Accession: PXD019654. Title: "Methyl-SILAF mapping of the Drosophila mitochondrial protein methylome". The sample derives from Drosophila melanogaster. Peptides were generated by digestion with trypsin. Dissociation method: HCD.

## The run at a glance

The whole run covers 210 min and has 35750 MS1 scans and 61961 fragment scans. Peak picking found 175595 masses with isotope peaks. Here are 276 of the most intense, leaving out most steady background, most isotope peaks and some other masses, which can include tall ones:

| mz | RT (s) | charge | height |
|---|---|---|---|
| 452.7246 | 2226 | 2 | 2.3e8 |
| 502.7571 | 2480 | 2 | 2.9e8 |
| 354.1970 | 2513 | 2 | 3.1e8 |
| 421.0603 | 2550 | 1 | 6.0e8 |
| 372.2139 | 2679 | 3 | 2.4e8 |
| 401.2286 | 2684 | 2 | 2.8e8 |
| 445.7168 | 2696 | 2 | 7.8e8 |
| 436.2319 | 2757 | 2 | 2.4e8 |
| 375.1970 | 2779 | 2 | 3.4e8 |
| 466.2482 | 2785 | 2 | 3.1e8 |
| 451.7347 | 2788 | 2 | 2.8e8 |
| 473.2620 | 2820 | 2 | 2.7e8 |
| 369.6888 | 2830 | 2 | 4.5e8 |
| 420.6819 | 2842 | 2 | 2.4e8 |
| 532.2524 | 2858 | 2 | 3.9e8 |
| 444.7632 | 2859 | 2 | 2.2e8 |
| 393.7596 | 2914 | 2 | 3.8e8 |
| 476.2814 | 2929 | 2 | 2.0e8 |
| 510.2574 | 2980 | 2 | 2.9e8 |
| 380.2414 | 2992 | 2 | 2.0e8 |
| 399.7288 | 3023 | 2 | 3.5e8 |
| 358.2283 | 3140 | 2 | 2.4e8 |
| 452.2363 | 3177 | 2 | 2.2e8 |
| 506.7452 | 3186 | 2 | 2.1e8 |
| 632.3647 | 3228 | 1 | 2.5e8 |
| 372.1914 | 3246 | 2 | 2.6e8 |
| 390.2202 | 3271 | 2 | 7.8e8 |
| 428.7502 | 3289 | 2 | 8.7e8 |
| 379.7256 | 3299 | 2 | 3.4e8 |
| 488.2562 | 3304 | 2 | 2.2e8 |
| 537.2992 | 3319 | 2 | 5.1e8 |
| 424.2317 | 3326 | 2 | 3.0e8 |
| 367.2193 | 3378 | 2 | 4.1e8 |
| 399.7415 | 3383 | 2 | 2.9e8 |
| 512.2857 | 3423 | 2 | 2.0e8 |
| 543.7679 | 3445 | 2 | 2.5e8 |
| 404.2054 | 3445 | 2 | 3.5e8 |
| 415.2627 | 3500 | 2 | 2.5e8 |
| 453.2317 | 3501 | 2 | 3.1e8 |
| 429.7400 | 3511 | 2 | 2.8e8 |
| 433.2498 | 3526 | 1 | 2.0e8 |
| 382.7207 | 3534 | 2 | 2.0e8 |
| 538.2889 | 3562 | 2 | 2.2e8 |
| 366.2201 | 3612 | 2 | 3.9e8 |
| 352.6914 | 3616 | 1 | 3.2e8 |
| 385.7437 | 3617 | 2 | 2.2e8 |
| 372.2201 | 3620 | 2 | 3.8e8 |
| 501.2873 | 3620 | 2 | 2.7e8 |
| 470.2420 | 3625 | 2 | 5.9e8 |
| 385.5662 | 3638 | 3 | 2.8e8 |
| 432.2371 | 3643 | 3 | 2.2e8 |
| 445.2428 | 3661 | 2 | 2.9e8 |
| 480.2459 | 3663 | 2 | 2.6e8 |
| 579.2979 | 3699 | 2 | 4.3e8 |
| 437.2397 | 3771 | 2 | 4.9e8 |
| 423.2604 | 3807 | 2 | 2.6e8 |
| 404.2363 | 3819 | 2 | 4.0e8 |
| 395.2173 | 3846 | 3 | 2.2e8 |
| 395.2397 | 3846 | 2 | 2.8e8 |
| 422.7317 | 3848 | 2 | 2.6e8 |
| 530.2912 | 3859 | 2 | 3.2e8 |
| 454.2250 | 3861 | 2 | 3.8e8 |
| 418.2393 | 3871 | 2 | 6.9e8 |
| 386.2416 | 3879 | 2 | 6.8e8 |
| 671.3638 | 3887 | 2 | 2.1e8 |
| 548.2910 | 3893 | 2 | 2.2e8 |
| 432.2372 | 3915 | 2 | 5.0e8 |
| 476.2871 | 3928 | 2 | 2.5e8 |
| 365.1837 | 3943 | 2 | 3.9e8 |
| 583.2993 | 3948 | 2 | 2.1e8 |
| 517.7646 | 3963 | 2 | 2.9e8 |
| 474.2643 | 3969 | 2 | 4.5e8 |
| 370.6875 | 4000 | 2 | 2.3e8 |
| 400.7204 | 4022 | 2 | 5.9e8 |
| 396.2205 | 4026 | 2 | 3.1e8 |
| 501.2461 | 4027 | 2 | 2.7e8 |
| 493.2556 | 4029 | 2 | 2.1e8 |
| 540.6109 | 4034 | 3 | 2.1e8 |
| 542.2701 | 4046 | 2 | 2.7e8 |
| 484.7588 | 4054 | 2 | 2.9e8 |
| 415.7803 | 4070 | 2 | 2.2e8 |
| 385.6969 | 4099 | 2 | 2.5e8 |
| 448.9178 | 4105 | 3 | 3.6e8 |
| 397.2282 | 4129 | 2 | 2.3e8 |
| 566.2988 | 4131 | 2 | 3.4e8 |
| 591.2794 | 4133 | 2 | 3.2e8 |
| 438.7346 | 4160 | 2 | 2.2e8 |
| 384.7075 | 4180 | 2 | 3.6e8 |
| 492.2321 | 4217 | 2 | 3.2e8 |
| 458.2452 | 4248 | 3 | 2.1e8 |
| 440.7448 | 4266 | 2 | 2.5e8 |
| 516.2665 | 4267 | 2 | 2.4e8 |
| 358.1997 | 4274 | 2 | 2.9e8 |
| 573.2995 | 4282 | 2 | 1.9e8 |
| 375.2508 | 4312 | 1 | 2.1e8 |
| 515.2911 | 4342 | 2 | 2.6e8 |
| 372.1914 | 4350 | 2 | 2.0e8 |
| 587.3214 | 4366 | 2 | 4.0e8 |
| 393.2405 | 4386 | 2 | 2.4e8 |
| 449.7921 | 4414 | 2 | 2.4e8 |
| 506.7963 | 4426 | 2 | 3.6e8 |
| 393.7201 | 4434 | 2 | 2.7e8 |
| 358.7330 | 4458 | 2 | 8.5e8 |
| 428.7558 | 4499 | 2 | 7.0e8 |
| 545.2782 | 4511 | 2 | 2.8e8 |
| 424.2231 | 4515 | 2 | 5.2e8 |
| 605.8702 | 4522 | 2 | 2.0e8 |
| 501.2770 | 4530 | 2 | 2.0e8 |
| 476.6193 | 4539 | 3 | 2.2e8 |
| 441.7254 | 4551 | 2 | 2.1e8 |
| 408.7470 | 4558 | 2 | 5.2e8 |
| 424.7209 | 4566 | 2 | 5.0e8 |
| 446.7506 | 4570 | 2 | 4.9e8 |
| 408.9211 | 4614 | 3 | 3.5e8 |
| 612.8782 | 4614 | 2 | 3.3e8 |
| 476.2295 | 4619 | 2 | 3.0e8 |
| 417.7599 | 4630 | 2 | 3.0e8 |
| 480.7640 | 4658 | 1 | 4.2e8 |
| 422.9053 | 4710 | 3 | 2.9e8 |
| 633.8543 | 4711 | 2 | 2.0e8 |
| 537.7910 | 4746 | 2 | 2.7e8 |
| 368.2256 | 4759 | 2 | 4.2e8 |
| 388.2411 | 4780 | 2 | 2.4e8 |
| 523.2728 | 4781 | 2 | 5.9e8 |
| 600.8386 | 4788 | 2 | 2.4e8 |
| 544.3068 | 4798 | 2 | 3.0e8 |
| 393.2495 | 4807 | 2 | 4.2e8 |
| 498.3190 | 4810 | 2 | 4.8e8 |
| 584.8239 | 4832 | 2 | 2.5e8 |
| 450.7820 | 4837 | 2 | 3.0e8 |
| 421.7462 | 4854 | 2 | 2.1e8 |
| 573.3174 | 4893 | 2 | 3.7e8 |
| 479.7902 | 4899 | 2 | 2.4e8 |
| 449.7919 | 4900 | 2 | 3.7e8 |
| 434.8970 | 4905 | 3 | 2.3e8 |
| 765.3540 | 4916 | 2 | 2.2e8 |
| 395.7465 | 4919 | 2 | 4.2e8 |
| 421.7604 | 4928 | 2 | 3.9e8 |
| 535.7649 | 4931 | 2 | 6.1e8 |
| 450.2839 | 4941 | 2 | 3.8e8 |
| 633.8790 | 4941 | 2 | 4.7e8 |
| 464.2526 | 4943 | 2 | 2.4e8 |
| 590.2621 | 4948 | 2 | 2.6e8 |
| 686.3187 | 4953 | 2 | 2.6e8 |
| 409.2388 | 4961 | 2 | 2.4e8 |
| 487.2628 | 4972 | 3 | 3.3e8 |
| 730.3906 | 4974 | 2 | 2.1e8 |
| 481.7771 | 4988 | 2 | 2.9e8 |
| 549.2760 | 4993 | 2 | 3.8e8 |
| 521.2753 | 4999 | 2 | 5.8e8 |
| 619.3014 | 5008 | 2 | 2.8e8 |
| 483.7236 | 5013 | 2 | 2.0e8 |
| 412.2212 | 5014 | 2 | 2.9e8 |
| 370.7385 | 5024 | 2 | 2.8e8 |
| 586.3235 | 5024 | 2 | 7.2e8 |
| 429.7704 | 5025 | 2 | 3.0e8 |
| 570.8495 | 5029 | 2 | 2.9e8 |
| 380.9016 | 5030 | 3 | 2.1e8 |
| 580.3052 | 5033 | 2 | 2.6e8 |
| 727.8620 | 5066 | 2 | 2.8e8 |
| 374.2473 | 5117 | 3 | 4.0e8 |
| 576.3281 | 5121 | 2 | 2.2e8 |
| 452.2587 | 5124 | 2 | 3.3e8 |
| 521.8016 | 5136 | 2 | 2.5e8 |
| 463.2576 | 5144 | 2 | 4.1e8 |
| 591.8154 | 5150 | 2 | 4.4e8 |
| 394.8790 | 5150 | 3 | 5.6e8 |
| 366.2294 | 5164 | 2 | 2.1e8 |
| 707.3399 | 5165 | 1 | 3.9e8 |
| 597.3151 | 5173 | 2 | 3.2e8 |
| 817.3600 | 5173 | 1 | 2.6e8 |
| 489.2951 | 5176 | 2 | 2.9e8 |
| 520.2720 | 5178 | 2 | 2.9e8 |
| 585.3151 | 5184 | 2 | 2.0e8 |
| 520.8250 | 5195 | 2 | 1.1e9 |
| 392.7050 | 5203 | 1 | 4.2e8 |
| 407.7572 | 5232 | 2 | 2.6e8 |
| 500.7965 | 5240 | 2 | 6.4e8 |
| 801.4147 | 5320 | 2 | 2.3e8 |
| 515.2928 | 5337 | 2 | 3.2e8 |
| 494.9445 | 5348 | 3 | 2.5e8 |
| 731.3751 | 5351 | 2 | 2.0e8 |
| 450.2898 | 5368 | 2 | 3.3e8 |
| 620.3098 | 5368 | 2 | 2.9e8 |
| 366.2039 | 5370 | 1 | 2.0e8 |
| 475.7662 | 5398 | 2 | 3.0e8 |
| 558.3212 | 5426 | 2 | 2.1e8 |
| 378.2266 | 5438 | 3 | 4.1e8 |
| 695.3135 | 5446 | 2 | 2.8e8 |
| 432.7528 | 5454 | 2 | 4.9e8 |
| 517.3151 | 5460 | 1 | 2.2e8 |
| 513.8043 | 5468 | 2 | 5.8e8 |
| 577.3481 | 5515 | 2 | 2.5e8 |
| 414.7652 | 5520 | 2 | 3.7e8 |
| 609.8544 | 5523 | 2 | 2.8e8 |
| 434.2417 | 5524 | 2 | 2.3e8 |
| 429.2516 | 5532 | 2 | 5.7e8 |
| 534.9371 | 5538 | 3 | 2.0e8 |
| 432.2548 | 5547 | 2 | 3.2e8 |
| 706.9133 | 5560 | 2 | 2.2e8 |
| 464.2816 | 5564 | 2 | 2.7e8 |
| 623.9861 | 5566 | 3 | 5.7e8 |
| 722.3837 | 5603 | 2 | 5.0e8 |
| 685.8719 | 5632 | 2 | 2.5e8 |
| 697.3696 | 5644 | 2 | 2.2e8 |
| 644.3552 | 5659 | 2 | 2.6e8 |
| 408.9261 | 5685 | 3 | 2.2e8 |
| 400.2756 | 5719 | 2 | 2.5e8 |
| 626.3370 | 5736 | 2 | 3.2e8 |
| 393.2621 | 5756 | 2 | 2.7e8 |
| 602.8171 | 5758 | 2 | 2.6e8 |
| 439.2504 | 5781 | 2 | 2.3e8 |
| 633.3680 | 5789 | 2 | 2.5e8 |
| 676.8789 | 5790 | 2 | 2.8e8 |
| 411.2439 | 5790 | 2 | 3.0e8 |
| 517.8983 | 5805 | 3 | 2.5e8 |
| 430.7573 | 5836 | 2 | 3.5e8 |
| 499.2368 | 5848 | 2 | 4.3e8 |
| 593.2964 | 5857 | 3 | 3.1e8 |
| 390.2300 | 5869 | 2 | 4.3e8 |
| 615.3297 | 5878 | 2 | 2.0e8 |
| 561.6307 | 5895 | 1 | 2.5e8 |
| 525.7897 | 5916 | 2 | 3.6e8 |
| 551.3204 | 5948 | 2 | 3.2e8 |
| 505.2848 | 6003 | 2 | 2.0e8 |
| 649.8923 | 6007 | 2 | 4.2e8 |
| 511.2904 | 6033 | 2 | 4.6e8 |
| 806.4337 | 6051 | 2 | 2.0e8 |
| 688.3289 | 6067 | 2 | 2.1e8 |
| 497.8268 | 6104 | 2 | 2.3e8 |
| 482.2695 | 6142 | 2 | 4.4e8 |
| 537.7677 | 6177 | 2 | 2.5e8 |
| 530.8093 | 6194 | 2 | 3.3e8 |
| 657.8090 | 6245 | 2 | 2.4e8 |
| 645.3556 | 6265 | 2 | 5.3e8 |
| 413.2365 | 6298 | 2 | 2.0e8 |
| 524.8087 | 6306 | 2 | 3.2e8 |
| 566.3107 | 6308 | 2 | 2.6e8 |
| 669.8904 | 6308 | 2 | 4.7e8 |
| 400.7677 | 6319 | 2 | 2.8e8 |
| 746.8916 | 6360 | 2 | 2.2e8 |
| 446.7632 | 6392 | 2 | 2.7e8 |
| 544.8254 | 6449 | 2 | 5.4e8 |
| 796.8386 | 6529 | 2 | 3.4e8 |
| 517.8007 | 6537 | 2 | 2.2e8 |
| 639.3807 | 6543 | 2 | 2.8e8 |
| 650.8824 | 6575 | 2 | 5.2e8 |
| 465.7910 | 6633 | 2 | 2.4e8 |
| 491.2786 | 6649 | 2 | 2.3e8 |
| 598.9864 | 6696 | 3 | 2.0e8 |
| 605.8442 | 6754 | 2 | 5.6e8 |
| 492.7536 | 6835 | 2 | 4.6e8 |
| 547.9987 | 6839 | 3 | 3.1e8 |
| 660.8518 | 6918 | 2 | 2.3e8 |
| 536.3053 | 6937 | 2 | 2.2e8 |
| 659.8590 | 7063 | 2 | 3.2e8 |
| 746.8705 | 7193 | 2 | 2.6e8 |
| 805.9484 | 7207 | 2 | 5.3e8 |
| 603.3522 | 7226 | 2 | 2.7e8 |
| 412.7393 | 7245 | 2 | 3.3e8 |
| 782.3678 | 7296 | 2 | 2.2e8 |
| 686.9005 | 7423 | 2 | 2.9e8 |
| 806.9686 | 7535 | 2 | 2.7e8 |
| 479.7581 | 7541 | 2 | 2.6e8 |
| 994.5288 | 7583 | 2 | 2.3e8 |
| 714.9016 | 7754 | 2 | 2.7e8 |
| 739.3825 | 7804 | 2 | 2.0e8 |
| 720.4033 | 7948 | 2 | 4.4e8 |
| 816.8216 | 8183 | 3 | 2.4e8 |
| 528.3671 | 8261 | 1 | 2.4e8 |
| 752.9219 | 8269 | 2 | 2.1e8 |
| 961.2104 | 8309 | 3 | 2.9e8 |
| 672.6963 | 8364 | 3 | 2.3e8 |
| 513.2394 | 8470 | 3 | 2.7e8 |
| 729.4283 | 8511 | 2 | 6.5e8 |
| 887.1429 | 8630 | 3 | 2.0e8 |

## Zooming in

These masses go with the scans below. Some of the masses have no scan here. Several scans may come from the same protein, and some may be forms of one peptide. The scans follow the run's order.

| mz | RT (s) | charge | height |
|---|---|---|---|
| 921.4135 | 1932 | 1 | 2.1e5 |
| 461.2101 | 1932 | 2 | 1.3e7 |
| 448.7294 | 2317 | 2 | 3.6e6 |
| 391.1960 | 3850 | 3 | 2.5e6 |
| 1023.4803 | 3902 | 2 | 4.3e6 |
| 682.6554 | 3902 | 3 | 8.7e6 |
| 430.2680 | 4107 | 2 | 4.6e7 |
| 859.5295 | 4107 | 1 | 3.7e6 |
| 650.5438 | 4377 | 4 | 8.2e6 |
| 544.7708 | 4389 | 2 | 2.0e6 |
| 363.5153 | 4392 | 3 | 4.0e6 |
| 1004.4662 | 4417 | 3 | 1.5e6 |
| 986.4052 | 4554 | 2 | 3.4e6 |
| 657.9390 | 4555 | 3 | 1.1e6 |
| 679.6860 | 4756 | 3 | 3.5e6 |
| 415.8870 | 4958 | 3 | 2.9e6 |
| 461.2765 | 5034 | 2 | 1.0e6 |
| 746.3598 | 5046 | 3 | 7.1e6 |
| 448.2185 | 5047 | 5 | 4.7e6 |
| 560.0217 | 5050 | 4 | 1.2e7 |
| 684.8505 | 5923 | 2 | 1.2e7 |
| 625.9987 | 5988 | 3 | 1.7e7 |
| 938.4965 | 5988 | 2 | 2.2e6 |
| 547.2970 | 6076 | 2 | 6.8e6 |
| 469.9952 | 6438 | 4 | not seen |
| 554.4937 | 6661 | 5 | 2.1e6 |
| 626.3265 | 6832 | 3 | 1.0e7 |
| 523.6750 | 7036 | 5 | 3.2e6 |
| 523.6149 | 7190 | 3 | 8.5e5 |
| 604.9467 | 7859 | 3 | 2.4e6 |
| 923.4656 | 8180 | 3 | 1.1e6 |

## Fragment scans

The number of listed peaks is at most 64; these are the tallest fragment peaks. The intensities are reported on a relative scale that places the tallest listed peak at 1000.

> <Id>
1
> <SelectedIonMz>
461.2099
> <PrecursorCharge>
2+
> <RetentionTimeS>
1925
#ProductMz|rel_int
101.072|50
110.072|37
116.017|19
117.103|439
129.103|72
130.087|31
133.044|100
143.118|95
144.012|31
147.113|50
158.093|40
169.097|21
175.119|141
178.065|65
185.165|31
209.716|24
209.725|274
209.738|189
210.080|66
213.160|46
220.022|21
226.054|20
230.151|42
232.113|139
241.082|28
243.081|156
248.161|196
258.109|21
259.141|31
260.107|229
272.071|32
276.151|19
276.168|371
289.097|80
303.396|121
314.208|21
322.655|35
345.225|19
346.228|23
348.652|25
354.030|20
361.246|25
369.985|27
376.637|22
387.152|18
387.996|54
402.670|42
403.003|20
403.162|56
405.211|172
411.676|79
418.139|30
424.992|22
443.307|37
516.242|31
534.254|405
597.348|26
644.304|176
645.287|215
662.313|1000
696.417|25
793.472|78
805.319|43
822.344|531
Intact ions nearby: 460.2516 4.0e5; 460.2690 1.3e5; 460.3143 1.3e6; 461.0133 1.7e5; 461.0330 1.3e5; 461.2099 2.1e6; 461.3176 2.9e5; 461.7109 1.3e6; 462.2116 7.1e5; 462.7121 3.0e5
Peptide call: VC(+57.02)QEETR
Confidence in the match: 99%
Other possibilities: none
Identified fragments: 101.072 [imm. Q], 133.044 [imm. C(cam)], 158.093 [y(1)-NH3+], 175.119 [y(1)+], 232.113 [a(2)+], 258.109 [QE internal], 259.141 [y(2)-NH3+], 260.107 [b(2)+], 276.168 [y(2)+], 289.097 [C(+57.02)Q internal], 322.655 [y(5)-H2O++], 387.152 [QEE internal], 402.670 [y(6)-H2O++], 403.162 [y(6)-NH3++], 405.211 [y(3)+], 411.676 [y(6)++], 418.139 [C(+57.02)QE internal], 516.242 [y(4)-H2O+], 534.254 [y(4)+], 644.304 [y(5)-H2O+], 645.287 [y(5)-NH3+], 662.313 [y(5)+], 805.319 [y(6)-NH3+], 822.344 [y(6)+]

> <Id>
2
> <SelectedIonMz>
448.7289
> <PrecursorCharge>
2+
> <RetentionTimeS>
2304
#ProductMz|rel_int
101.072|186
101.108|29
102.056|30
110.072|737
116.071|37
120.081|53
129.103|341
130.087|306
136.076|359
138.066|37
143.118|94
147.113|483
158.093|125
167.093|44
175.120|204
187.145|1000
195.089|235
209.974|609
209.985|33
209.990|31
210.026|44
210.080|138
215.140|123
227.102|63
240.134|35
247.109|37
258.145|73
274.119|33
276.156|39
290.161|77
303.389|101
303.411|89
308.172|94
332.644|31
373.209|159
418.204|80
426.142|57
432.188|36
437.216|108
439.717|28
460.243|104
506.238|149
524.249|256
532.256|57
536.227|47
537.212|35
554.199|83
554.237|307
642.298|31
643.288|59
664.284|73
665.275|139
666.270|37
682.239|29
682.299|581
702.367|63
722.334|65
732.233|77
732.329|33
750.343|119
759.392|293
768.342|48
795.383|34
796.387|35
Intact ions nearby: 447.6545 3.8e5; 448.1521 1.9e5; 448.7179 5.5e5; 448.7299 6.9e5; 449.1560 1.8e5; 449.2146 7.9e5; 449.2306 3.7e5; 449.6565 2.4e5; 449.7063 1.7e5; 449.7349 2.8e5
Peptide call: HGIESPEK
Confidence in the match: 99%
Other possibilities: none
Identified fragments: 101.108 [imm. K], 102.056 [imm. E], 110.072 [imm. H], 129.103 [y(1)-H2O+], 130.087 [y(1)-NH3+], 147.113 [y(1)+], 167.093 [a(2)+], 195.089 [b(2)+], 258.145 [y(2)-H2O+], 276.156 [y(2)+], 290.161 [b(3)-H2O+], 308.172 [b(3)+], 373.209 [y(3)+], 437.216 [b(4)+], 460.243 [y(4)+], 506.238 [b(5)-H2O+], 524.249 [b(5)+], 702.367 [y(6)+], 732.329 [b(7)-H2O+], 750.343 [b(7)+], 759.392 [y(7)+]

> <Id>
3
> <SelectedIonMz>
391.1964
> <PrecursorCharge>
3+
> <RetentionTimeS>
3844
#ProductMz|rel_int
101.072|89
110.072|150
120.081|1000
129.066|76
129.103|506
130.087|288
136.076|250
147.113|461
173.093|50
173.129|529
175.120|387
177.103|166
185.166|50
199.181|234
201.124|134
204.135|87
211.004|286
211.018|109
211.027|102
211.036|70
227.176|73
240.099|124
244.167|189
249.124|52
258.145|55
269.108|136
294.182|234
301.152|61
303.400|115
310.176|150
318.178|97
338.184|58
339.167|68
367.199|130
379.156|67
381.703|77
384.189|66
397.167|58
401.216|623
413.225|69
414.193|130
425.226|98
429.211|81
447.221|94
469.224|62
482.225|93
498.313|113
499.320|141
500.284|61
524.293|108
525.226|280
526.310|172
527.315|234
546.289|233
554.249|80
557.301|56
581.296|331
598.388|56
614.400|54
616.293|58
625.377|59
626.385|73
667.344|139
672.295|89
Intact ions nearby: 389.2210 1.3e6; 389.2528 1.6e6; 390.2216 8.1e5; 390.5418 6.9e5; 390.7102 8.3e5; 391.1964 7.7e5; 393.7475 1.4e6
Peptide call: HMQQFVPER
Confidence in the match: 99%
Other possibilities: none
Identified fragments: 101.072 [imm. Q], 110.072 [imm. H], 120.081 [imm. F], 175.120 [y(1)+], 269.108 [b(2)+], 379.156 [b(3)-H2O+], 384.189 [y(3)-NH3+], 397.167 [b(3)+], 401.216 [y(3)+], 500.284 [y(4)+], 525.226 [b(4)+], 672.295 [b(5)+]

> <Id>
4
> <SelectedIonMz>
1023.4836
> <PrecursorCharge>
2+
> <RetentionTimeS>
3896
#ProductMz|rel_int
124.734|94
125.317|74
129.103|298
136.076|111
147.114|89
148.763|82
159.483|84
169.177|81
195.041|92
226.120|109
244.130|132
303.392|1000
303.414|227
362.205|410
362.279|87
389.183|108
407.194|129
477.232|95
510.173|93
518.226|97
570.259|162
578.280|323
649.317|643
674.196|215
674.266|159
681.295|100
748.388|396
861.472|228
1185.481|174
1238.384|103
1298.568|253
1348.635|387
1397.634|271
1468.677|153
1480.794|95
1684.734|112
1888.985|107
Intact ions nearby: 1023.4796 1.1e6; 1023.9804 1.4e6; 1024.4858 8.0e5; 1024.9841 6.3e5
Peptide call: KDYYQGNNSDIVATDSQK
Confidence in the match: 99%
Other possibilities: none
Identified fragments: 129.103 [y(1)-H2O+], 136.076 [imm. Y], 147.114 [y(1)+], 226.120 [b(2)-H2O+], 244.130 [b(2)+], 362.205 [y(3)+], 389.183 [b(3)-H2O+], 407.194 [b(3)+], 477.232 [y(4)+], 570.259 [b(4)+], 578.280 [y(5)+], 649.317 [y(6)+], 681.295 [b(5)-NH3+], 748.388 [y(7)+], 861.472 [y(8)+], 1185.481 [b(10)+], 1298.568 [b(11)+], 1348.635 [y(13)+], 1397.634 [b(12)+], 1468.677 [b(13)+]

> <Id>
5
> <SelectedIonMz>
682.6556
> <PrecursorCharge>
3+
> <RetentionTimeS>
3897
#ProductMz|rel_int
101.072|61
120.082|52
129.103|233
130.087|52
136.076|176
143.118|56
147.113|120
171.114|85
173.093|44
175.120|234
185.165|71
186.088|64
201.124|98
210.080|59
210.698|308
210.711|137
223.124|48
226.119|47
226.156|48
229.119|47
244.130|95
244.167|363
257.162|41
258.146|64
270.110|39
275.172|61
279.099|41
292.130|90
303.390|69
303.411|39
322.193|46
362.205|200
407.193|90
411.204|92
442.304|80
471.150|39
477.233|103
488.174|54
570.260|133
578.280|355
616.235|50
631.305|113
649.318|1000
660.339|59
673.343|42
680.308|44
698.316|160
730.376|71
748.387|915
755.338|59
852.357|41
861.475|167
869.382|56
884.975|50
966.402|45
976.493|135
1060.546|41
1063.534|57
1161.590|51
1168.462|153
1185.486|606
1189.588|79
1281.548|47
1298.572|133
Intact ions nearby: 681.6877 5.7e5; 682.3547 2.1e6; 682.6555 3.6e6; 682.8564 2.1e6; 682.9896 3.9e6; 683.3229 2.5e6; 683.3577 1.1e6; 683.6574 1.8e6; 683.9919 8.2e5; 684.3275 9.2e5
The same neutral mass as scan 4, in a different charge state and at about the same time. The peaks in common include scan 4's b(11)+, y(1)+, y(3)+, y(4)+, y(5)+, y(6)+, y(7)+ and y(8)+.
Peptide call: KDYYQGNNSDIVATDSQK
Confidence in the match: 99%
Other possibilities: none
Identified fragments: 101.072 [imm. Q], 129.103 [y(1)-H2O+], 130.087 [y(1)-NH3+], 136.076 [imm. Y], 143.118 [VA-CO internal], 147.113 [y(1)+], 171.114 [VA internal], 173.093 [y(3)-NH3++], 186.088 [QG internal], 201.124 [DI-CO internal], 226.119 [b(2)-H2O+], 229.119 [DI internal], 244.130 [b(2)+], 257.162 [y(2)-H2O+], 258.146 [y(2)-NH3+], 275.172 [y(2)+], 279.099 [DY internal], 292.130 [YQ internal], 362.205 [y(3)+], 407.193 [b(3)+], 477.233 [y(4)+], 570.260 [b(4)+], 578.280 [y(5)+], 631.305 [y(6)-H2O+], 649.318 [y(6)+], 680.308 [b(5)-H2O+], 698.316 [b(5)+], 730.376 [y(7)-H2O+], 748.387 [y(7)+], 755.338 [b(6)+], 852.357 [b(7)-NH3+], 861.475 [y(8)+], 869.382 [b(7)+], 966.402 [b(8)-NH3+], 976.493 [y(9)+], 1063.534 [y(10)+], 1168.462 [b(10)-NH3+], 1185.486 [b(10)+], 1281.548 [b(11)-NH3+], 1298.572 [b(11)+]

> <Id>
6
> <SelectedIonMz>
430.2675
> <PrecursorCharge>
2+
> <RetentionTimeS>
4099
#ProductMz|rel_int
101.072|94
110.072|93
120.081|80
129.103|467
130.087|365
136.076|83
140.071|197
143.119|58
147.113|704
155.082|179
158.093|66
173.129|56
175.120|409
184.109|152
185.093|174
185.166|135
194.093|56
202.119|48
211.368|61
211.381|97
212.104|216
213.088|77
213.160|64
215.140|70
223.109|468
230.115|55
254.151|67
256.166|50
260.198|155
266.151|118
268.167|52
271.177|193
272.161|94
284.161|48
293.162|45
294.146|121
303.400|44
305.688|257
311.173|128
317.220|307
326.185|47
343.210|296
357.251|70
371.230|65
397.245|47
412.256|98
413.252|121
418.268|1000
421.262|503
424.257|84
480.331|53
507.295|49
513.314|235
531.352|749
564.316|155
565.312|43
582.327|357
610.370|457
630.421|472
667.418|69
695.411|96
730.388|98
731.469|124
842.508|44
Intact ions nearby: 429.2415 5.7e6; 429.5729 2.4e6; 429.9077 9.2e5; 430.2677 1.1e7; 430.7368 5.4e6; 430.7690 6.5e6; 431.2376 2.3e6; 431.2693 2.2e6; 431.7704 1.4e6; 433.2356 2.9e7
Peptide call: QTVITGIK
Confidence in the match: 99%
Other possibilities: none
Identified fragments: 101.072 [a(1)+], 129.103 [y(1)-H2O+], 130.087 [y(1)-NH3+], 147.113 [y(1)+], 185.166 [VI-CO internal], 202.119 [a(2)+], 212.104 [b(2)-H2O+], 213.088 [b(2)-NH3+], 213.160 [VI internal], 215.140 [IT internal], 230.115 [b(2)+], 254.151 [ITG-H2O internal], 260.198 [y(2)+], 272.161 [ITG internal], 311.173 [b(3)-H2O+], 317.220 [y(3)+], 371.230 [VITG internal], 418.268 [y(4)+], 421.262 [p-H2O++], 424.257 [b(4)-H2O+], 531.352 [y(5)+], 582.327 [b(6)-H2O+], 630.421 [y(6)+], 695.411 [b(7)-H2O+], 731.469 [y(7)+]

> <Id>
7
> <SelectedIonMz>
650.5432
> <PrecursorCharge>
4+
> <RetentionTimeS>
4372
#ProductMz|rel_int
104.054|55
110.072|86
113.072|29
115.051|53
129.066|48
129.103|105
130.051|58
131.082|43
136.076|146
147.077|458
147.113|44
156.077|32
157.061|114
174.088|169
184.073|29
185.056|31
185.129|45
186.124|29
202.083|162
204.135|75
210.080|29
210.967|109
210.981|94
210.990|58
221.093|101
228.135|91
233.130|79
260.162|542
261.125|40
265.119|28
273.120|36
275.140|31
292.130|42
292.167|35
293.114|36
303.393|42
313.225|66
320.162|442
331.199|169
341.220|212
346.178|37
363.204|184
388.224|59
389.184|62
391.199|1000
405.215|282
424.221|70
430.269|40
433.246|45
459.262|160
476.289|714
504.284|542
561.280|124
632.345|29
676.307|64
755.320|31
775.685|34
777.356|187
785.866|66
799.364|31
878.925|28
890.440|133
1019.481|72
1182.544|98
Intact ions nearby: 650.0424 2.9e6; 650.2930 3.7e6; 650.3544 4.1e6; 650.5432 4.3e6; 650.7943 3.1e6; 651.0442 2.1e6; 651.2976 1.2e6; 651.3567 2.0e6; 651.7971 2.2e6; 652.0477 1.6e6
Peptide call: NSAGMDEHGKPYQYEITDHGYGK with an M+2 precursor
Confidence in the match: 99%
Other possibilities: none
Identified fragments: 104.054 [imm. M], 110.072 [imm. H], 129.103 [y(1)-H2O+], 136.076 [imm. Y], 147.113 [y(1)+], 174.088 [a(2)+], 184.073 [b(2)-H2O+], 185.056 [b(2)-NH3+], 186.124 [y(2)-H2O+], 202.083 [b(2)+], 204.135 [y(2)+], 273.120 [b(3)+], 389.184 [y(7)++], 424.221 [y(4)+], 561.280 [y(5)+], 676.307 [y(6)+], 775.685 [y(20)+++], 777.356 [y(7)+], 785.866 [y(13)++], 799.364 [y(21)+++], 890.440 [y(8)+], 1019.481 [y(9)+], 1182.544 [y(10)+]

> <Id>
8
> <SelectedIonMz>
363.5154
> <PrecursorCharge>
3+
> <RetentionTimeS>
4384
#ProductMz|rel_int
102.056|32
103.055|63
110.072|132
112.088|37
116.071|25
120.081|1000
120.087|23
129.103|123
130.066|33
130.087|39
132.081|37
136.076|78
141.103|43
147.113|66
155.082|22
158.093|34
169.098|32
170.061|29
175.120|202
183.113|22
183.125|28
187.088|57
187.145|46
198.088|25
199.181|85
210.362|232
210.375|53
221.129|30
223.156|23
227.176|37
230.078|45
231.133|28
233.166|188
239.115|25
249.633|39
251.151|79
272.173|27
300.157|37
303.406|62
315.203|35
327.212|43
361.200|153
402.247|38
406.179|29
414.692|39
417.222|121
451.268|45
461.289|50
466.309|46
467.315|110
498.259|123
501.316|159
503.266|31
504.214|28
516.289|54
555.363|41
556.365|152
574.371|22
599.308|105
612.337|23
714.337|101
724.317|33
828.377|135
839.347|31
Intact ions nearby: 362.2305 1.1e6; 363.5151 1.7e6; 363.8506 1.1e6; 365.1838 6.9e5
Peptide call: FINDTHWR
Confidence in the match: 99%
Other possibilities: none
Identified fragments: 110.072 [imm. H], 112.088 [imm. R-NH3], 120.081 [imm. F], 158.093 [y(1)-NH3+], 175.120 [y(1)+], 230.078 [ND internal], 233.166 [a(2)+], 239.115 [TH internal], 249.633 [y(3)++], 300.157 [y(4)++], 361.200 [y(2)+], 406.179 [y(6)-NH3++], 414.692 [y(6)++], 498.259 [y(3)+], 599.308 [y(4)+], 714.337 [y(5)+], 828.377 [y(6)+]

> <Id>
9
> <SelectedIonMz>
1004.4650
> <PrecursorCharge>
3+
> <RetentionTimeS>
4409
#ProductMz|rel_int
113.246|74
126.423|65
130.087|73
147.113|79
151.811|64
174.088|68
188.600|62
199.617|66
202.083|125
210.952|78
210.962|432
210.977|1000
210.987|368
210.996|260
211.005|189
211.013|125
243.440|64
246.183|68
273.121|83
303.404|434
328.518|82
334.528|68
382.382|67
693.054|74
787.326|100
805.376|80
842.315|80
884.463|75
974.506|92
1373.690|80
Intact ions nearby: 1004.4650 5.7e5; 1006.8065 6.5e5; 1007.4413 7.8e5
Peptide call: NSAGMDEHGKPYQYEITDHGYGKDAVK with an M+1 precursor
Confidence in the match: 60%
Other possibilities: none
Identified fragments: 130.087 [y(1)-NH3+], 147.113 [y(1)+], 174.088 [a(2)+], 202.083 [b(2)+], 246.183 [y(2)+], 273.121 [b(3)+], 842.315 [b(8)+], 974.506 [y(9)+]

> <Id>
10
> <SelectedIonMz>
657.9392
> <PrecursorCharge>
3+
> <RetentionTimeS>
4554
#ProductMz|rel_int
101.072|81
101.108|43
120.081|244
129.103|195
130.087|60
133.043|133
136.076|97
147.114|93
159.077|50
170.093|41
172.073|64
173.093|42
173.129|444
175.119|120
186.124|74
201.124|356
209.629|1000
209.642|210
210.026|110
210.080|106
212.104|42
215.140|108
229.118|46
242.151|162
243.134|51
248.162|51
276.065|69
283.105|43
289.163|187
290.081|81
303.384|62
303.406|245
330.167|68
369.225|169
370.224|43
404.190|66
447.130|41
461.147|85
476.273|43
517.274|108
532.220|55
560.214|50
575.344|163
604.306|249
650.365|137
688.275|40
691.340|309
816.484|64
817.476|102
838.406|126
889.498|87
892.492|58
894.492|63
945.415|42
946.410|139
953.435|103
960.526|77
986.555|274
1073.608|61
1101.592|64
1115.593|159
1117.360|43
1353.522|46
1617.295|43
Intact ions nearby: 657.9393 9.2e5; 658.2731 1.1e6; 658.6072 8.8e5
Peptide call: C(+57.02)ENGVQGNC(+57.02)DFSSIDNR
Confidence in the match: 99%
Other possibilities: none
Identified fragments: 101.072 [imm. Q], 120.081 [imm. F], 133.043 [a(1)+], 175.119 [y(1)+], 289.163 [y(2)+], 290.081 [b(2)+], 404.190 [y(3)+], 447.130 [GNC(+57.02)D internal], 461.147 [b(4)+], 517.274 [y(4)+], 532.220 [a(5)+], 560.214 [b(5)+], 604.306 [y(5)+], 688.275 [b(6)+], 691.340 [y(6)+], 838.406 [y(7)+], 953.435 [y(8)+]

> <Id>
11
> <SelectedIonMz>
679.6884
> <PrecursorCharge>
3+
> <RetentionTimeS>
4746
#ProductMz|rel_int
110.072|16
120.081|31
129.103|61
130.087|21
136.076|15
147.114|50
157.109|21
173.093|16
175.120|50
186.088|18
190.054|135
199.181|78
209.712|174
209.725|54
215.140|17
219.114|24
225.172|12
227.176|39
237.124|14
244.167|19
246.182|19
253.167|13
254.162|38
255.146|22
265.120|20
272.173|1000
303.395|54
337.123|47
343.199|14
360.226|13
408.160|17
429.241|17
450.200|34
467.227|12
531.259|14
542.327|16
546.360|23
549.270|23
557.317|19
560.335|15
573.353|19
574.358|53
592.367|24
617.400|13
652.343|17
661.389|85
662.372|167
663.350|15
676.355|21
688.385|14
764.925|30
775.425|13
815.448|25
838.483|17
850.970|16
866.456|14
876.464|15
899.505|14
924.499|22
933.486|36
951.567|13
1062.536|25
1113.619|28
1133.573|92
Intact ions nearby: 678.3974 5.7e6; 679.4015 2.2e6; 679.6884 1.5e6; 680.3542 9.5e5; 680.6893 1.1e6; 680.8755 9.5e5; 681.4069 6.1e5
Peptide call: (+42.01)-M(+15.99)FATPLRQPAAANHQTPK
Confidence in the match: 90%
Other possibilities: none
Identified fragments: 110.072 [imm. H], 120.081 [imm. F], 129.103 [y(1)-H2O+], 130.087 [y(1)-NH3+], 147.114 [y(1)+], 190.054 [b(1)+], 244.167 [y(2)+], 337.123 [b(2)+], 408.160 [b(3)+], 764.925 [y(14)++], 815.448 [y(15)++], 850.970 [y(16)++], 866.456 [y(8)+], 924.499 [y(17)++]
Apparently also in the isolation window: LIAEGTVTAEEVK/2 at m/z 680.37, with 227.176 [b(2)+], 246.182 [y(2)+], 676.355 [y(6)+], 775.425 [y(7)+], 933.486 [y(9)+], 1062.536 [y(10)+], 1133.573 [y(11)+]

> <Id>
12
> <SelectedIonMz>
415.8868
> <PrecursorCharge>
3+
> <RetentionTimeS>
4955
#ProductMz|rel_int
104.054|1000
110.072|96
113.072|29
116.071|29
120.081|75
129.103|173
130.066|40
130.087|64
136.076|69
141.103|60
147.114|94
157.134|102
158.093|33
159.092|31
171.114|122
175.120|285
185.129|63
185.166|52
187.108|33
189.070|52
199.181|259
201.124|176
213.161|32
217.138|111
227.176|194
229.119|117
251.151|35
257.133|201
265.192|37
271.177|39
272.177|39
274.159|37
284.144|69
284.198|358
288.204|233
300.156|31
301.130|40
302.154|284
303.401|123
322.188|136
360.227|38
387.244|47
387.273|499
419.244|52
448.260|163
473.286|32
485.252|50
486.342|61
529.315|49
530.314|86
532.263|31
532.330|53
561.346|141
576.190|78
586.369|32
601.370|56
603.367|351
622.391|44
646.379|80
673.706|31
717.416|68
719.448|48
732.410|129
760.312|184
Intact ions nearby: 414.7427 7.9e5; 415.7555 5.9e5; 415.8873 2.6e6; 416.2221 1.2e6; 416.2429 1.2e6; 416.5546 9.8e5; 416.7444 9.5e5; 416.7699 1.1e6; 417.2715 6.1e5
Peptide call: ALHYC(+57.02)DVVIR
Confidence in the match: 99%
Other possibilities: none
Identified fragments: 110.072 [imm. H], 136.076 [imm. Y], 157.134 [a(2)+], 158.093 [y(1)-NH3+], 175.120 [y(1)+], 185.129 [b(2)+], 271.177 [y(2)-NH3+], 288.204 [y(2)+], 322.188 [b(3)+], 387.273 [y(3)+], 485.252 [b(4)+], 486.342 [y(4)+], 576.190 [HYC(+57.02)D internal], 601.370 [y(5)+], 760.312 [b(6)+]

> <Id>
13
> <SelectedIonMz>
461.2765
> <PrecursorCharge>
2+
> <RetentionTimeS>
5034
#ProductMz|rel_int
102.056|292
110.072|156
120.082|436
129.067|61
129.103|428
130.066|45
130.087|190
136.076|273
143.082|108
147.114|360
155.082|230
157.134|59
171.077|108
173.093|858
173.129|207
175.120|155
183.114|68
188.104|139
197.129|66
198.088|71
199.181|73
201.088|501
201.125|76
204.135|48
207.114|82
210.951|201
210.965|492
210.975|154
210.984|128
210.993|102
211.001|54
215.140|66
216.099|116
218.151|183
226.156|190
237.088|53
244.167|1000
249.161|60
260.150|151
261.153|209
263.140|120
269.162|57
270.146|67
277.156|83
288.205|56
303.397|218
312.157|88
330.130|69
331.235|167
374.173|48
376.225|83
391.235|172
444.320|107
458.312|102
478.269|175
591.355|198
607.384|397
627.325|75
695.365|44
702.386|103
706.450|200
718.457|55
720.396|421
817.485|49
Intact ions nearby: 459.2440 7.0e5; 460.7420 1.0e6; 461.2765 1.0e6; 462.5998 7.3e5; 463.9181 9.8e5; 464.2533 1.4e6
Peptide call: NTVYLLAK
Confidence in the match: 99%
Other possibilities: none
Identified fragments: 129.103 [y(1)-H2O+], 130.087 [y(1)-NH3+], 136.076 [imm. Y], 147.114 [y(1)+], 188.104 [a(2)+], 198.088 [b(2)-H2O+], 201.125 [y(2)-NH3+], 216.099 [b(2)+], 218.151 [y(2)+], 331.235 [y(3)+], 444.320 [y(4)+], 607.384 [y(5)+], 706.450 [y(6)+]
Apparently also in the isolation window: AEELSFPK/2 at m/z 460.74, with 201.088 [b(2)+], 244.167 [y(2)+], 330.130 [b(3)+], 391.235 [y(3)+], 478.269 [y(4)+], 591.355 [y(5)+], 720.396 [y(6)+]

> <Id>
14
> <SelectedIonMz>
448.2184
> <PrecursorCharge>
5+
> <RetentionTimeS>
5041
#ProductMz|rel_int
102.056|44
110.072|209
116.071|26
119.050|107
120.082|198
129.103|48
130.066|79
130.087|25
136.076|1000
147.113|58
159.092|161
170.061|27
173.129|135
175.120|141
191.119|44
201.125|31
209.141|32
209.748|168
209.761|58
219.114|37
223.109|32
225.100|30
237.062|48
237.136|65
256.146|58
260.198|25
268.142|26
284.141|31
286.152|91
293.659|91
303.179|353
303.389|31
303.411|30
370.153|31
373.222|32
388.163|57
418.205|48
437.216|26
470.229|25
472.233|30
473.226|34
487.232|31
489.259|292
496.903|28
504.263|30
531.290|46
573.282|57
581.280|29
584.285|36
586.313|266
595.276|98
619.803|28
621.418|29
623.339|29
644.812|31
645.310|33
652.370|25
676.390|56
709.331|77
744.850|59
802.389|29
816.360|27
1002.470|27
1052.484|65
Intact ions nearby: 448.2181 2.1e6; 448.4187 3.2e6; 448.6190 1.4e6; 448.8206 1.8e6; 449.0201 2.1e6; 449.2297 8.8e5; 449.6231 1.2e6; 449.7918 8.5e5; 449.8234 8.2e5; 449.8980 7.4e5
Peptide call: YSHVEEAHVHVEAYPWQR
Confidence in the match: 99%
Other possibilities: none
Identified fragments: 102.056 [imm. E], 110.072 [imm. H], 136.076 [imm. Y], 159.092 [imm. W], 175.120 [y(1)+], 209.141 [HV-CO internal], 223.109 [a(2)+], 225.100 [SH internal], 237.136 [HV internal], 256.146 [PW-CO internal], 284.141 [PW internal], 286.152 [y(2)-NH3+], 293.659 [y(4)++], 303.179 [y(2)+], 370.153 [b(3)-H2O+], 388.163 [b(3)+], 437.216 [EAHV internal], 472.233 [y(3)-NH3+], 473.226 [b(12)+++], 487.232 [b(4)+], 489.259 [y(3)+], 496.903 [b(13)+++], 584.285 [y(14)+++], 586.313 [y(4)+], 595.276 [b(10)++], 644.812 [b(11)++], 645.310 [b(11)++ isotope], 709.331 [b(12)++], 744.850 [b(13)++], 802.389 [y(13)-H2O++], 816.360 [b(7)+], 1052.484 [b(9)+]

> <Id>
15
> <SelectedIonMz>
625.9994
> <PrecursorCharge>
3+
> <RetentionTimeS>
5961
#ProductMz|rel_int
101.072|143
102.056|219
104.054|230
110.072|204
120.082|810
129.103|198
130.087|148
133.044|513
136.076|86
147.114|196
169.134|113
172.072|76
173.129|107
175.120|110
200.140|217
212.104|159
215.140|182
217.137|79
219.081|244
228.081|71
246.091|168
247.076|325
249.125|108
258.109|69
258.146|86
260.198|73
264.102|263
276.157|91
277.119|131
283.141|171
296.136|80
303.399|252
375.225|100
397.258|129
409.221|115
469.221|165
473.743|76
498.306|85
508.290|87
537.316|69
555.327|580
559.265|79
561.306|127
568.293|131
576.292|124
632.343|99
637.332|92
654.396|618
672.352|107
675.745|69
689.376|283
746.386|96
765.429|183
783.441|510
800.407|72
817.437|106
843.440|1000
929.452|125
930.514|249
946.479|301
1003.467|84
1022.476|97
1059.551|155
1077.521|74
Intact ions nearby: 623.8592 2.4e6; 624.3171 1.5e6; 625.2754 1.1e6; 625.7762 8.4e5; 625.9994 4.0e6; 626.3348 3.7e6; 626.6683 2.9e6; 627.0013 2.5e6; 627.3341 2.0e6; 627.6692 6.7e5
Peptide call: NGPVHAIQEFEVGTHLK
Confidence in the match: 99%
Other possibilities: none
Identified fragments: 101.072 [imm. Q], 102.056 [imm. E], 110.072 [imm. H], 120.082 [imm. F], 129.103 [y(1)-H2O+], 130.087 [y(1)-NH3+], 147.114 [y(1)+], 172.072 [b(2)+], 249.125 [EF-CO internal], 258.109 [QE internal], 258.146 [VGT internal], 260.198 [y(2)+], 277.119 [EF internal], 296.136 [GTH internal], 397.258 [y(3)+], 409.221 [b(8)++], 473.743 [b(9)++], 498.306 [y(4)+], 537.316 [y(5)-H2O+], 555.327 [y(5)+], 559.265 [b(6)-NH3+], 576.292 [b(6)+], 654.396 [y(6)+], 672.352 [b(7)-NH3+], 689.376 [b(7)+], 746.386 [y(13)-NH3++], 765.429 [y(7)-H2O+], 783.441 [y(7)+], 800.407 [b(8)-NH3+], 817.437 [b(8)+], 929.452 [b(9)-NH3+], 930.514 [y(8)+], 946.479 [b(9)+], 1059.551 [y(9)+]

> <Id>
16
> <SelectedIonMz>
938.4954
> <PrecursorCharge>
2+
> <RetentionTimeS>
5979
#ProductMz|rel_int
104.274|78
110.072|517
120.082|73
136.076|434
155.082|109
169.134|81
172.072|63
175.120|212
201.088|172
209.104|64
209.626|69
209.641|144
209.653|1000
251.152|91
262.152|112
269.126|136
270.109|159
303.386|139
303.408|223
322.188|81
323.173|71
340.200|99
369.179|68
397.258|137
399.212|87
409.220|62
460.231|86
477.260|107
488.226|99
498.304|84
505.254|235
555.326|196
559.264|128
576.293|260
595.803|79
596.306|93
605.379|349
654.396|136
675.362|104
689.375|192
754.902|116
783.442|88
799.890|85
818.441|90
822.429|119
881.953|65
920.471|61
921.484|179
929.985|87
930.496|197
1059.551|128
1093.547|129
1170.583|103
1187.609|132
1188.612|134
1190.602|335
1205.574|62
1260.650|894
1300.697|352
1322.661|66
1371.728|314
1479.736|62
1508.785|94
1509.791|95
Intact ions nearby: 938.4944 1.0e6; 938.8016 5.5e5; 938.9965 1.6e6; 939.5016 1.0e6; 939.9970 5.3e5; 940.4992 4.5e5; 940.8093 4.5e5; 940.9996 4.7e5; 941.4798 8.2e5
Same neutral mass as scan 15, in a different charge state and at about the same time. Shared peaks include scan 15's b(8)++, y(3)+, y(4)+, y(5)+, y(6)+, y(7)+, y(8)+ and y(9)+.
Peptide call: NGPVHAIQEFEVGTHLK
Confidence in the match: 99%
Other possibilities: none
Identified fragments: 110.072 [imm. H], 120.082 [imm. F], 155.082 [GP internal], 172.072 [b(2)+], 209.104 [HA internal], 251.152 [HL internal], 269.126 [b(3)+], 322.188 [HAI internal], 397.258 [y(3)+], 409.220 [b(8)++], 477.260 [a(5)+], 488.226 [b(5)-NH3+], 498.304 [y(4)+], 505.254 [b(5)+], 555.326 [y(5)+], 559.264 [b(6)-NH3+], 576.293 [b(6)+], 654.396 [y(6)+], 689.375 [b(7)+], 754.902 [y(13)++], 783.442 [y(7)+], 799.890 [b(15)-H2O++], 929.985 [p-NH3++], 930.496 [y(8)+], 1059.551 [y(9)+], 1093.547 [b(10)+], 1170.583 [y(10)-NH3+], 1187.609 [y(10)+], 1188.612 [y(10)+ isotope], 1205.574 [b(11)-NH3+], 1300.697 [y(11)+], 1371.728 [y(12)+], 1479.736 [b(14)+], 1508.785 [y(13)+], 1509.791 [y(13)+ isotope]

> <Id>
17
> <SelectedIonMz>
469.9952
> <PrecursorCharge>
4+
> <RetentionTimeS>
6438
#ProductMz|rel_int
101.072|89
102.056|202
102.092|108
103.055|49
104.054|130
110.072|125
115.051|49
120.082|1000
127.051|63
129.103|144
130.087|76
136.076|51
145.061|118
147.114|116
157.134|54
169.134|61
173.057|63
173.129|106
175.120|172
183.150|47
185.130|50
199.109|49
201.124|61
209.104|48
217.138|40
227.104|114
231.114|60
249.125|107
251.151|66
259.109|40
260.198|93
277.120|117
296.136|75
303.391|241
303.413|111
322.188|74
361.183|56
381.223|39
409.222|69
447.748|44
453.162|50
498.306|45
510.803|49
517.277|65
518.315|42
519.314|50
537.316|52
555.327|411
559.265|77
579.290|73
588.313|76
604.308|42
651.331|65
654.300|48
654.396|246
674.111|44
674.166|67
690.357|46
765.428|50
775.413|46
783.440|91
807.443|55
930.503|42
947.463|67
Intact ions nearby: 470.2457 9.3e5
Relative to scan 15, the neutral mass is about 0.98 Da heavier. Recurring here: scan 15's y(1)+, y(2)+, y(4)+, y(5)+, y(6)+, y(7)+ and y(8)+. Moved by the same mass: that scan's b(7)+ to 690.357, b(9)+ to 947.463.
Peptide call: N(+0.98)GPVHAIQEFEVGTHLK
Confidence in the match: 99%
Other possibilities: none
Identified fragments: 101.072 [imm. Q], 102.056 [imm. E], 110.072 [imm. H], 120.082 [imm. F], 129.103 [y(1)-H2O+], 130.087 [y(1)-NH3+], 145.061 [a(2)+], 147.114 [y(1)+], 157.134 [AI-CO internal], 173.057 [b(2)+], 185.130 [AI internal], 209.104 [HA internal], 249.125 [EF-CO internal], 251.151 [HL internal], 259.109 [EF-H2O internal], 260.198 [y(2)+], 277.120 [EF internal], 296.136 [GTH internal], 322.188 [HAI internal], 409.222 [GTHL internal], 498.306 [y(4)+], 518.315 [PVHAI internal], 537.316 [y(5)-H2O+], 555.327 [y(5)+], 559.265 [b(6)-H2O+], 654.396 [y(6)+], 690.357 [b(7)+], 765.428 [y(7)-H2O+], 783.440 [y(7)+], 930.503 [y(8)+], 947.463 [b(9)+]

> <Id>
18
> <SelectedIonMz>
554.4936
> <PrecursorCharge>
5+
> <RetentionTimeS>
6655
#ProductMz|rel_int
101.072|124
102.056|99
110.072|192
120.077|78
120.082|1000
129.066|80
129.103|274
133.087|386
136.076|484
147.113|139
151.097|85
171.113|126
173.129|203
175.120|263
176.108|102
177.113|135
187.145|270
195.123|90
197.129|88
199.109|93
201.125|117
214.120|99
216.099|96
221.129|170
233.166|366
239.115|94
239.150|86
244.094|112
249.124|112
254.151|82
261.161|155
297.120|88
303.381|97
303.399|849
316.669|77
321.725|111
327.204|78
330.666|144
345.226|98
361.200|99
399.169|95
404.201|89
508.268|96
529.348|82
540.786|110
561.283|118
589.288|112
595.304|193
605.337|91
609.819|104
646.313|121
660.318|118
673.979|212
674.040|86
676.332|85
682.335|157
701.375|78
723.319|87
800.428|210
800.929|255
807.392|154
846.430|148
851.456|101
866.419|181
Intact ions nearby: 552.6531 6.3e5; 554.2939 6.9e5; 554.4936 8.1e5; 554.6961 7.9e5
Peptide call: SLHNHAFIFTPTALHYC(+57.02)DVVIRR with an M+1 precursor
Confidence in the match: 90%
Other possibilities: none
Identified fragments: 110.072 [imm. H], 120.082 [imm. F], 136.076 [imm. Y], 173.129 [a(2)+], 175.120 [y(1)+], 201.125 [b(2)+], 321.725 [y(5)++], 330.666 [b(6)++], 404.201 [b(7)++], 540.786 [y(8)++], 589.288 [b(5)+], 660.318 [b(6)+], 701.375 [y(11)++], 800.428 [y(13)++], 800.929 [y(13)++ isotope], 807.392 [b(7)+]

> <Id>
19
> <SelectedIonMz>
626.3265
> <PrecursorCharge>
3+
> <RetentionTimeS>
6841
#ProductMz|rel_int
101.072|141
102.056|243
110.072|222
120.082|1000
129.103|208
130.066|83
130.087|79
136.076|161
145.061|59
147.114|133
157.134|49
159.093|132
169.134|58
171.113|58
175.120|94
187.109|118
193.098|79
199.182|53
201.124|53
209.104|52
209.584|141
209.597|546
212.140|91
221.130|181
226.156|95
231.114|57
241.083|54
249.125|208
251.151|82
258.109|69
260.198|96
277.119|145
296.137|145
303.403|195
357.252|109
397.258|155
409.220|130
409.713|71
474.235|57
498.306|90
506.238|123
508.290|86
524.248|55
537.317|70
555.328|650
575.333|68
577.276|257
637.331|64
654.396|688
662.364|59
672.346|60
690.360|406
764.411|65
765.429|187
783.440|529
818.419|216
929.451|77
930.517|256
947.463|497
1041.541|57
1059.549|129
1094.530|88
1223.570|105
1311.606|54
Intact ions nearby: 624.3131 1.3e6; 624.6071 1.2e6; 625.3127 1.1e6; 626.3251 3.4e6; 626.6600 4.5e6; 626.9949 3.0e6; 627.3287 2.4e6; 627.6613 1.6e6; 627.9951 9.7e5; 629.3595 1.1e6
The same neutral mass as scan 17, in a different charge state, but 7 min later. Recurring here: scan 17's b(9)+, y(1)+, y(2)+, y(4)+, y(5)+, y(6)+, y(7)+ and y(8)+.
Peptide call: N(+0.98)GPVHAIQEFEVGTHLK
Confidence in the match: 99%
Other possibilities: none
Identified fragments: 101.072 [imm. Q], 102.056 [imm. E], 110.072 [imm. H], 120.082 [imm. F], 129.103 [y(1)-H2O+], 130.087 [y(1)-NH3+], 145.061 [a(2)+], 147.114 [y(1)+], 209.104 [HA internal], 249.125 [EF-CO internal], 251.151 [HL internal], 258.109 [QE internal], 260.198 [y(2)+], 277.119 [EF internal], 296.137 [GTH internal], 397.258 [y(3)+], 409.220 [GTHL internal], 409.713 [b(8)++], 474.235 [b(9)++], 498.306 [y(4)+], 506.238 [b(5)+], 537.317 [y(5)-H2O+], 555.328 [y(5)+], 577.276 [b(6)+], 654.396 [y(6)+], 662.364 [a(7)+], 672.346 [b(7)-H2O+], 690.360 [b(7)+], 765.429 [y(7)-H2O+], 783.440 [y(7)+], 818.419 [b(8)+], 929.451 [b(9)-H2O+], 930.517 [y(8)+], 947.463 [b(9)+], 1041.541 [y(9)-H2O+], 1059.549 [y(9)+], 1094.530 [b(10)+], 1223.570 [b(11)+]

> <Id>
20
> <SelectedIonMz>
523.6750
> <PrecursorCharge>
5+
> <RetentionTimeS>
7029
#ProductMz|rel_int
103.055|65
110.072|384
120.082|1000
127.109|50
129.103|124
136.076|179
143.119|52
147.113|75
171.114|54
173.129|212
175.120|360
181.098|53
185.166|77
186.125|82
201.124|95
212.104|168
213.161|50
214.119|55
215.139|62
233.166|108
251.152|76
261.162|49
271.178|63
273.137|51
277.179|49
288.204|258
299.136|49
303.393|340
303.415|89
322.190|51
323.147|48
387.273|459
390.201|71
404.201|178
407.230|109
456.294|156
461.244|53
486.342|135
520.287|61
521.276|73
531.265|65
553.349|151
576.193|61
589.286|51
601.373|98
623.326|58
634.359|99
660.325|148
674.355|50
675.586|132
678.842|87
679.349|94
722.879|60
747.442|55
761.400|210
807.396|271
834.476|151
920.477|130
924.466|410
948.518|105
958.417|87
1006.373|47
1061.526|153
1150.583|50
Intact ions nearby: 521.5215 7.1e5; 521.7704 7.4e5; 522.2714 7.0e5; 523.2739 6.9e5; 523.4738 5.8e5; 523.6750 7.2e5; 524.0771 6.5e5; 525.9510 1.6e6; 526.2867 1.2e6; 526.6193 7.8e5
Peptide call: SLHNHAFIFTPTALHYC(+57.02)DVVIR with an M+3 precursor
Confidence in the match: 99%
Other possibilities: none
Identified fragments: 110.072 [imm. H], 120.082 [imm. F], 136.076 [imm. Y], 173.129 [a(2)+], 175.120 [y(1)+], 185.166 [VI-CO internal], 201.124 [b(2)+], 213.161 [VI internal], 233.166 [FI-CO internal], 251.152 [LH internal], 261.162 [FI internal], 271.178 [y(2)-NH3+], 288.204 [y(2)+], 322.190 [ALH internal], 323.147 [NHA internal], 387.273 [y(3)+], 390.201 [b(10)+++], 404.201 [b(7)++], 486.342 [y(4)+], 520.287 [PTALH internal], 531.265 [y(8)++], 576.193 [HYC(+57.02)D internal], 589.286 [b(5)+], 601.373 [y(5)+], 623.326 [y(10)++], 660.325 [b(6)+], 761.400 [y(6)+], 807.396 [b(7)+], 920.477 [b(8)+], 924.466 [y(7)+], 1061.526 [y(8)+], 1150.583 [b(10)-H2O+]

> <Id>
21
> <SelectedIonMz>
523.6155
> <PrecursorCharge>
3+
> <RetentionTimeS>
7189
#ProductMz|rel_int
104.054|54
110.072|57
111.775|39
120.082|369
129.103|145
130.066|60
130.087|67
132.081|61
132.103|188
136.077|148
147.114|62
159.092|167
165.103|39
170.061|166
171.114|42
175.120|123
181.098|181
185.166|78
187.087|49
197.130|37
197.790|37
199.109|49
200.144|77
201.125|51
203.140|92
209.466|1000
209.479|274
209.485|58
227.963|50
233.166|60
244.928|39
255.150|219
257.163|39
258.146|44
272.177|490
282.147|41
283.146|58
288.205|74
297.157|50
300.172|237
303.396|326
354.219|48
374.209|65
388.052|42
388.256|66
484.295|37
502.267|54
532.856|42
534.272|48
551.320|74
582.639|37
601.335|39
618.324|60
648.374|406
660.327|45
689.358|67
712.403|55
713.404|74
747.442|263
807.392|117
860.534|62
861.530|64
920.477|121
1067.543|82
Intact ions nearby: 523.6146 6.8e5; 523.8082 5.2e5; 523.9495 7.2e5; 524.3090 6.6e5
Peptide call: SLHNHAFIFTPTAL
Confidence in the match: 85%
Other possibilities: none
Identified fragments: 110.072 [imm. H], 120.082 [imm. F], 132.103 [y(1)+], 201.125 [b(2)+], 203.140 [y(2)+], 534.272 [b(9)++], 660.327 [b(6)+], 807.392 [b(7)+], 920.477 [b(8)+], 1067.543 [b(9)+]

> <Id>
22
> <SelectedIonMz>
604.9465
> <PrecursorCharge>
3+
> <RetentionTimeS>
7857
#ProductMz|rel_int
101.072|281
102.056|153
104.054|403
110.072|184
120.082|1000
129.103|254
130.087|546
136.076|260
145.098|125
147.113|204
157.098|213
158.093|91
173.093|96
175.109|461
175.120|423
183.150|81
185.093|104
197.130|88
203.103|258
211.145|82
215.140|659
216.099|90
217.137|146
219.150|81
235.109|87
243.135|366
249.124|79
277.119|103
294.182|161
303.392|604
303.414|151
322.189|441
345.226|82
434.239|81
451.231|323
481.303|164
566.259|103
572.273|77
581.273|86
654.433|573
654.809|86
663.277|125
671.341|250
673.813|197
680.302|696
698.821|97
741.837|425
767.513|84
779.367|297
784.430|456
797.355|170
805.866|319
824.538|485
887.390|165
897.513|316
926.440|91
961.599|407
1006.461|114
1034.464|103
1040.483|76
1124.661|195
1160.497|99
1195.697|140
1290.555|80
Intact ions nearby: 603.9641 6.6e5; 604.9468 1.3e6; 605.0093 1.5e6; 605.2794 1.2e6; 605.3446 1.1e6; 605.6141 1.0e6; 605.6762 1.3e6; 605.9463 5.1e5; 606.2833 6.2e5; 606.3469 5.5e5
Peptide call: none found

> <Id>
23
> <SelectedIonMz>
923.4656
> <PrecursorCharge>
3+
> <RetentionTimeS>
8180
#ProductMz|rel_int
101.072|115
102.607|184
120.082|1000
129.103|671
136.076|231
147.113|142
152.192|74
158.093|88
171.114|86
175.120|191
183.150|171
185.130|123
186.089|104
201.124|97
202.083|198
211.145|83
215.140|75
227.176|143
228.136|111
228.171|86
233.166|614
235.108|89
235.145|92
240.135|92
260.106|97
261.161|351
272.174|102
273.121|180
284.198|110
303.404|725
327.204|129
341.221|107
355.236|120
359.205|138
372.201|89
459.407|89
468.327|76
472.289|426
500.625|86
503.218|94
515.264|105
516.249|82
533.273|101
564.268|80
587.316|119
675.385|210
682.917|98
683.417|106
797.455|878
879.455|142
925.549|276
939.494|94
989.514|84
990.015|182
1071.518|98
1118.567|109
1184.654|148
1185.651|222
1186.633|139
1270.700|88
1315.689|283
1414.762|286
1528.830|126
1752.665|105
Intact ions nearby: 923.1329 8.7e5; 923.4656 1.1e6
Peptide call: LFSNAEQ(+0.98)TSDFIVMMQKPIDLSPR
Confidence in the match: 65%
Other possibilities: LFSNAEQTSDFIVMMQKPIDLSPR with an M+1 precursor (20%)
Identified fragments (first sequence): 101.072 [imm. Q], 120.082 [imm. F], 158.093 [y(1)-NH3+], 175.120 [y(1)+], 183.150 [PI-CO internal], 186.089 [NA internal], 201.124 [LS internal], 202.083 [SN internal], 211.145 [PI internal], 228.136 [y(4)-NH3++], 233.166 [a(2)+], 235.108 [FS internal], 260.106 [MQ internal], 261.161 [b(2)+], 272.174 [y(2)+], 273.121 [SNA internal], 359.205 [y(3)+], 472.289 [y(4)+], 515.264 [b(5)-H2O+], 516.249 [b(5)-NH3+], 533.273 [b(5)+], 587.316 [y(5)+], 797.455 [y(7)+], 925.549 [y(8)+], 989.514 [y(17)++], 990.015 [y(17)++ isotope], 1118.567 [y(19)++], 1184.654 [y(10)+], 1315.689 [y(11)+], 1414.762 [y(12)+]

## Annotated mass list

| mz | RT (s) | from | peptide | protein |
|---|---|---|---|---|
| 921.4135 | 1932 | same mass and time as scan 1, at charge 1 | VC(+57.02)QEETR | Uro |
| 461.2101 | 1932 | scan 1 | VC(+57.02)QEETR | Uro |
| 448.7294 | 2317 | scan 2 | HGIESPEK | Uro |
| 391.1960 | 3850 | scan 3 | HMQQFVPER | Dmac2 |
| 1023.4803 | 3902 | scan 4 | KDYYQGNNSDIVATDSQK | Uro |
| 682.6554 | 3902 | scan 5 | KDYYQGNNSDIVATDSQK | Uro |
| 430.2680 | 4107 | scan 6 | QTVITGIK | Uro |
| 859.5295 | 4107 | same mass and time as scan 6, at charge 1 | QTVITGIK | Uro |
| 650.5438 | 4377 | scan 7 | NSAGMDEHGKPYQYEITDHGYGK with an M+2 precursor | Uro |
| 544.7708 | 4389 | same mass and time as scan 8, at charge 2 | FINDTHWR | Dmac2 |
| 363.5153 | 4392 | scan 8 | FINDTHWR | Dmac2 |
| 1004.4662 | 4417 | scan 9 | NSAGMDEHGKPYQYEITDHGYGKDAVK with an M+1 precursor (uncertain) | Uro, if the peptide is right |
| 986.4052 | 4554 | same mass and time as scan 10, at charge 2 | C(+57.02)ENGVQGNC(+57.02)DFSSIDNR | Uro |
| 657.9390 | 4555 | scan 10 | C(+57.02)ENGVQGNC(+57.02)DFSSIDNR | Uro |
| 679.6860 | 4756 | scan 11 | (+42.01)-M(+15.99)FATPLRQPAAANHQTPK | Uro |
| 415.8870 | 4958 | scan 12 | ALHYC(+57.02)DVVIR | Uro |
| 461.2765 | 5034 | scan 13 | NTVYLLAK | Uro |
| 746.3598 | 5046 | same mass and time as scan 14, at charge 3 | YSHVEEAHVHVEAYPWQR | Uro |
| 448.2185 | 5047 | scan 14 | YSHVEEAHVHVEAYPWQR | Uro |
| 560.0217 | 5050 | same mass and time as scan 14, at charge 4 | YSHVEEAHVHVEAYPWQR | Uro |
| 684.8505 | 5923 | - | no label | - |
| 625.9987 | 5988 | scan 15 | NGPVHAIQEFEVGTHLK | Uro |
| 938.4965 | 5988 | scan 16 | NGPVHAIQEFEVGTHLK | Uro |
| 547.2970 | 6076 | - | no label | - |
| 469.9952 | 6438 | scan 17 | N(+0.98)GPVHAIQEFEVGTHLK | Uro |
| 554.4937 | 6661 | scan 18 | SLHNHAFIFTPTALHYC(+57.02)DVVIRR with an M+1 precursor | Uro |
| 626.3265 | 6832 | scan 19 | N(+0.98)GPVHAIQEFEVGTHLK | Uro |
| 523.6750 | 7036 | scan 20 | SLHNHAFIFTPTALHYC(+57.02)DVVIR with an M+3 precursor | Uro |
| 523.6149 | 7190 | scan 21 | SLHNHAFIFTPTAL | Uro |
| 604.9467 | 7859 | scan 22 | no label | - |
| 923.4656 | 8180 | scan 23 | LFSNAEQ(+0.98)TSDFIVMMQKPIDLSPR (uncertain) | Dmac2 |

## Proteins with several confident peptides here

- Scans 1, 2, 4, 5, 6, 7, 10, 11, 12, 13, 14, 15, 16, 17, 18, 19, 20 and 21: 14 peptides of Uricase (Uro, P16163). These scans cover residues 1-41, 52-68, 73-98, 100-107, 120-144, 151-190 and 195-202 of its 352 residues. Scan 9 may belong here too.
- Scans 3, 8 and 23: 3 peptides of Distal membrane arm assembly component 2 (Dmac2, Q9VPC1). These scans cover residues 74-97, 113-121 and 144-151 of its 284 residues.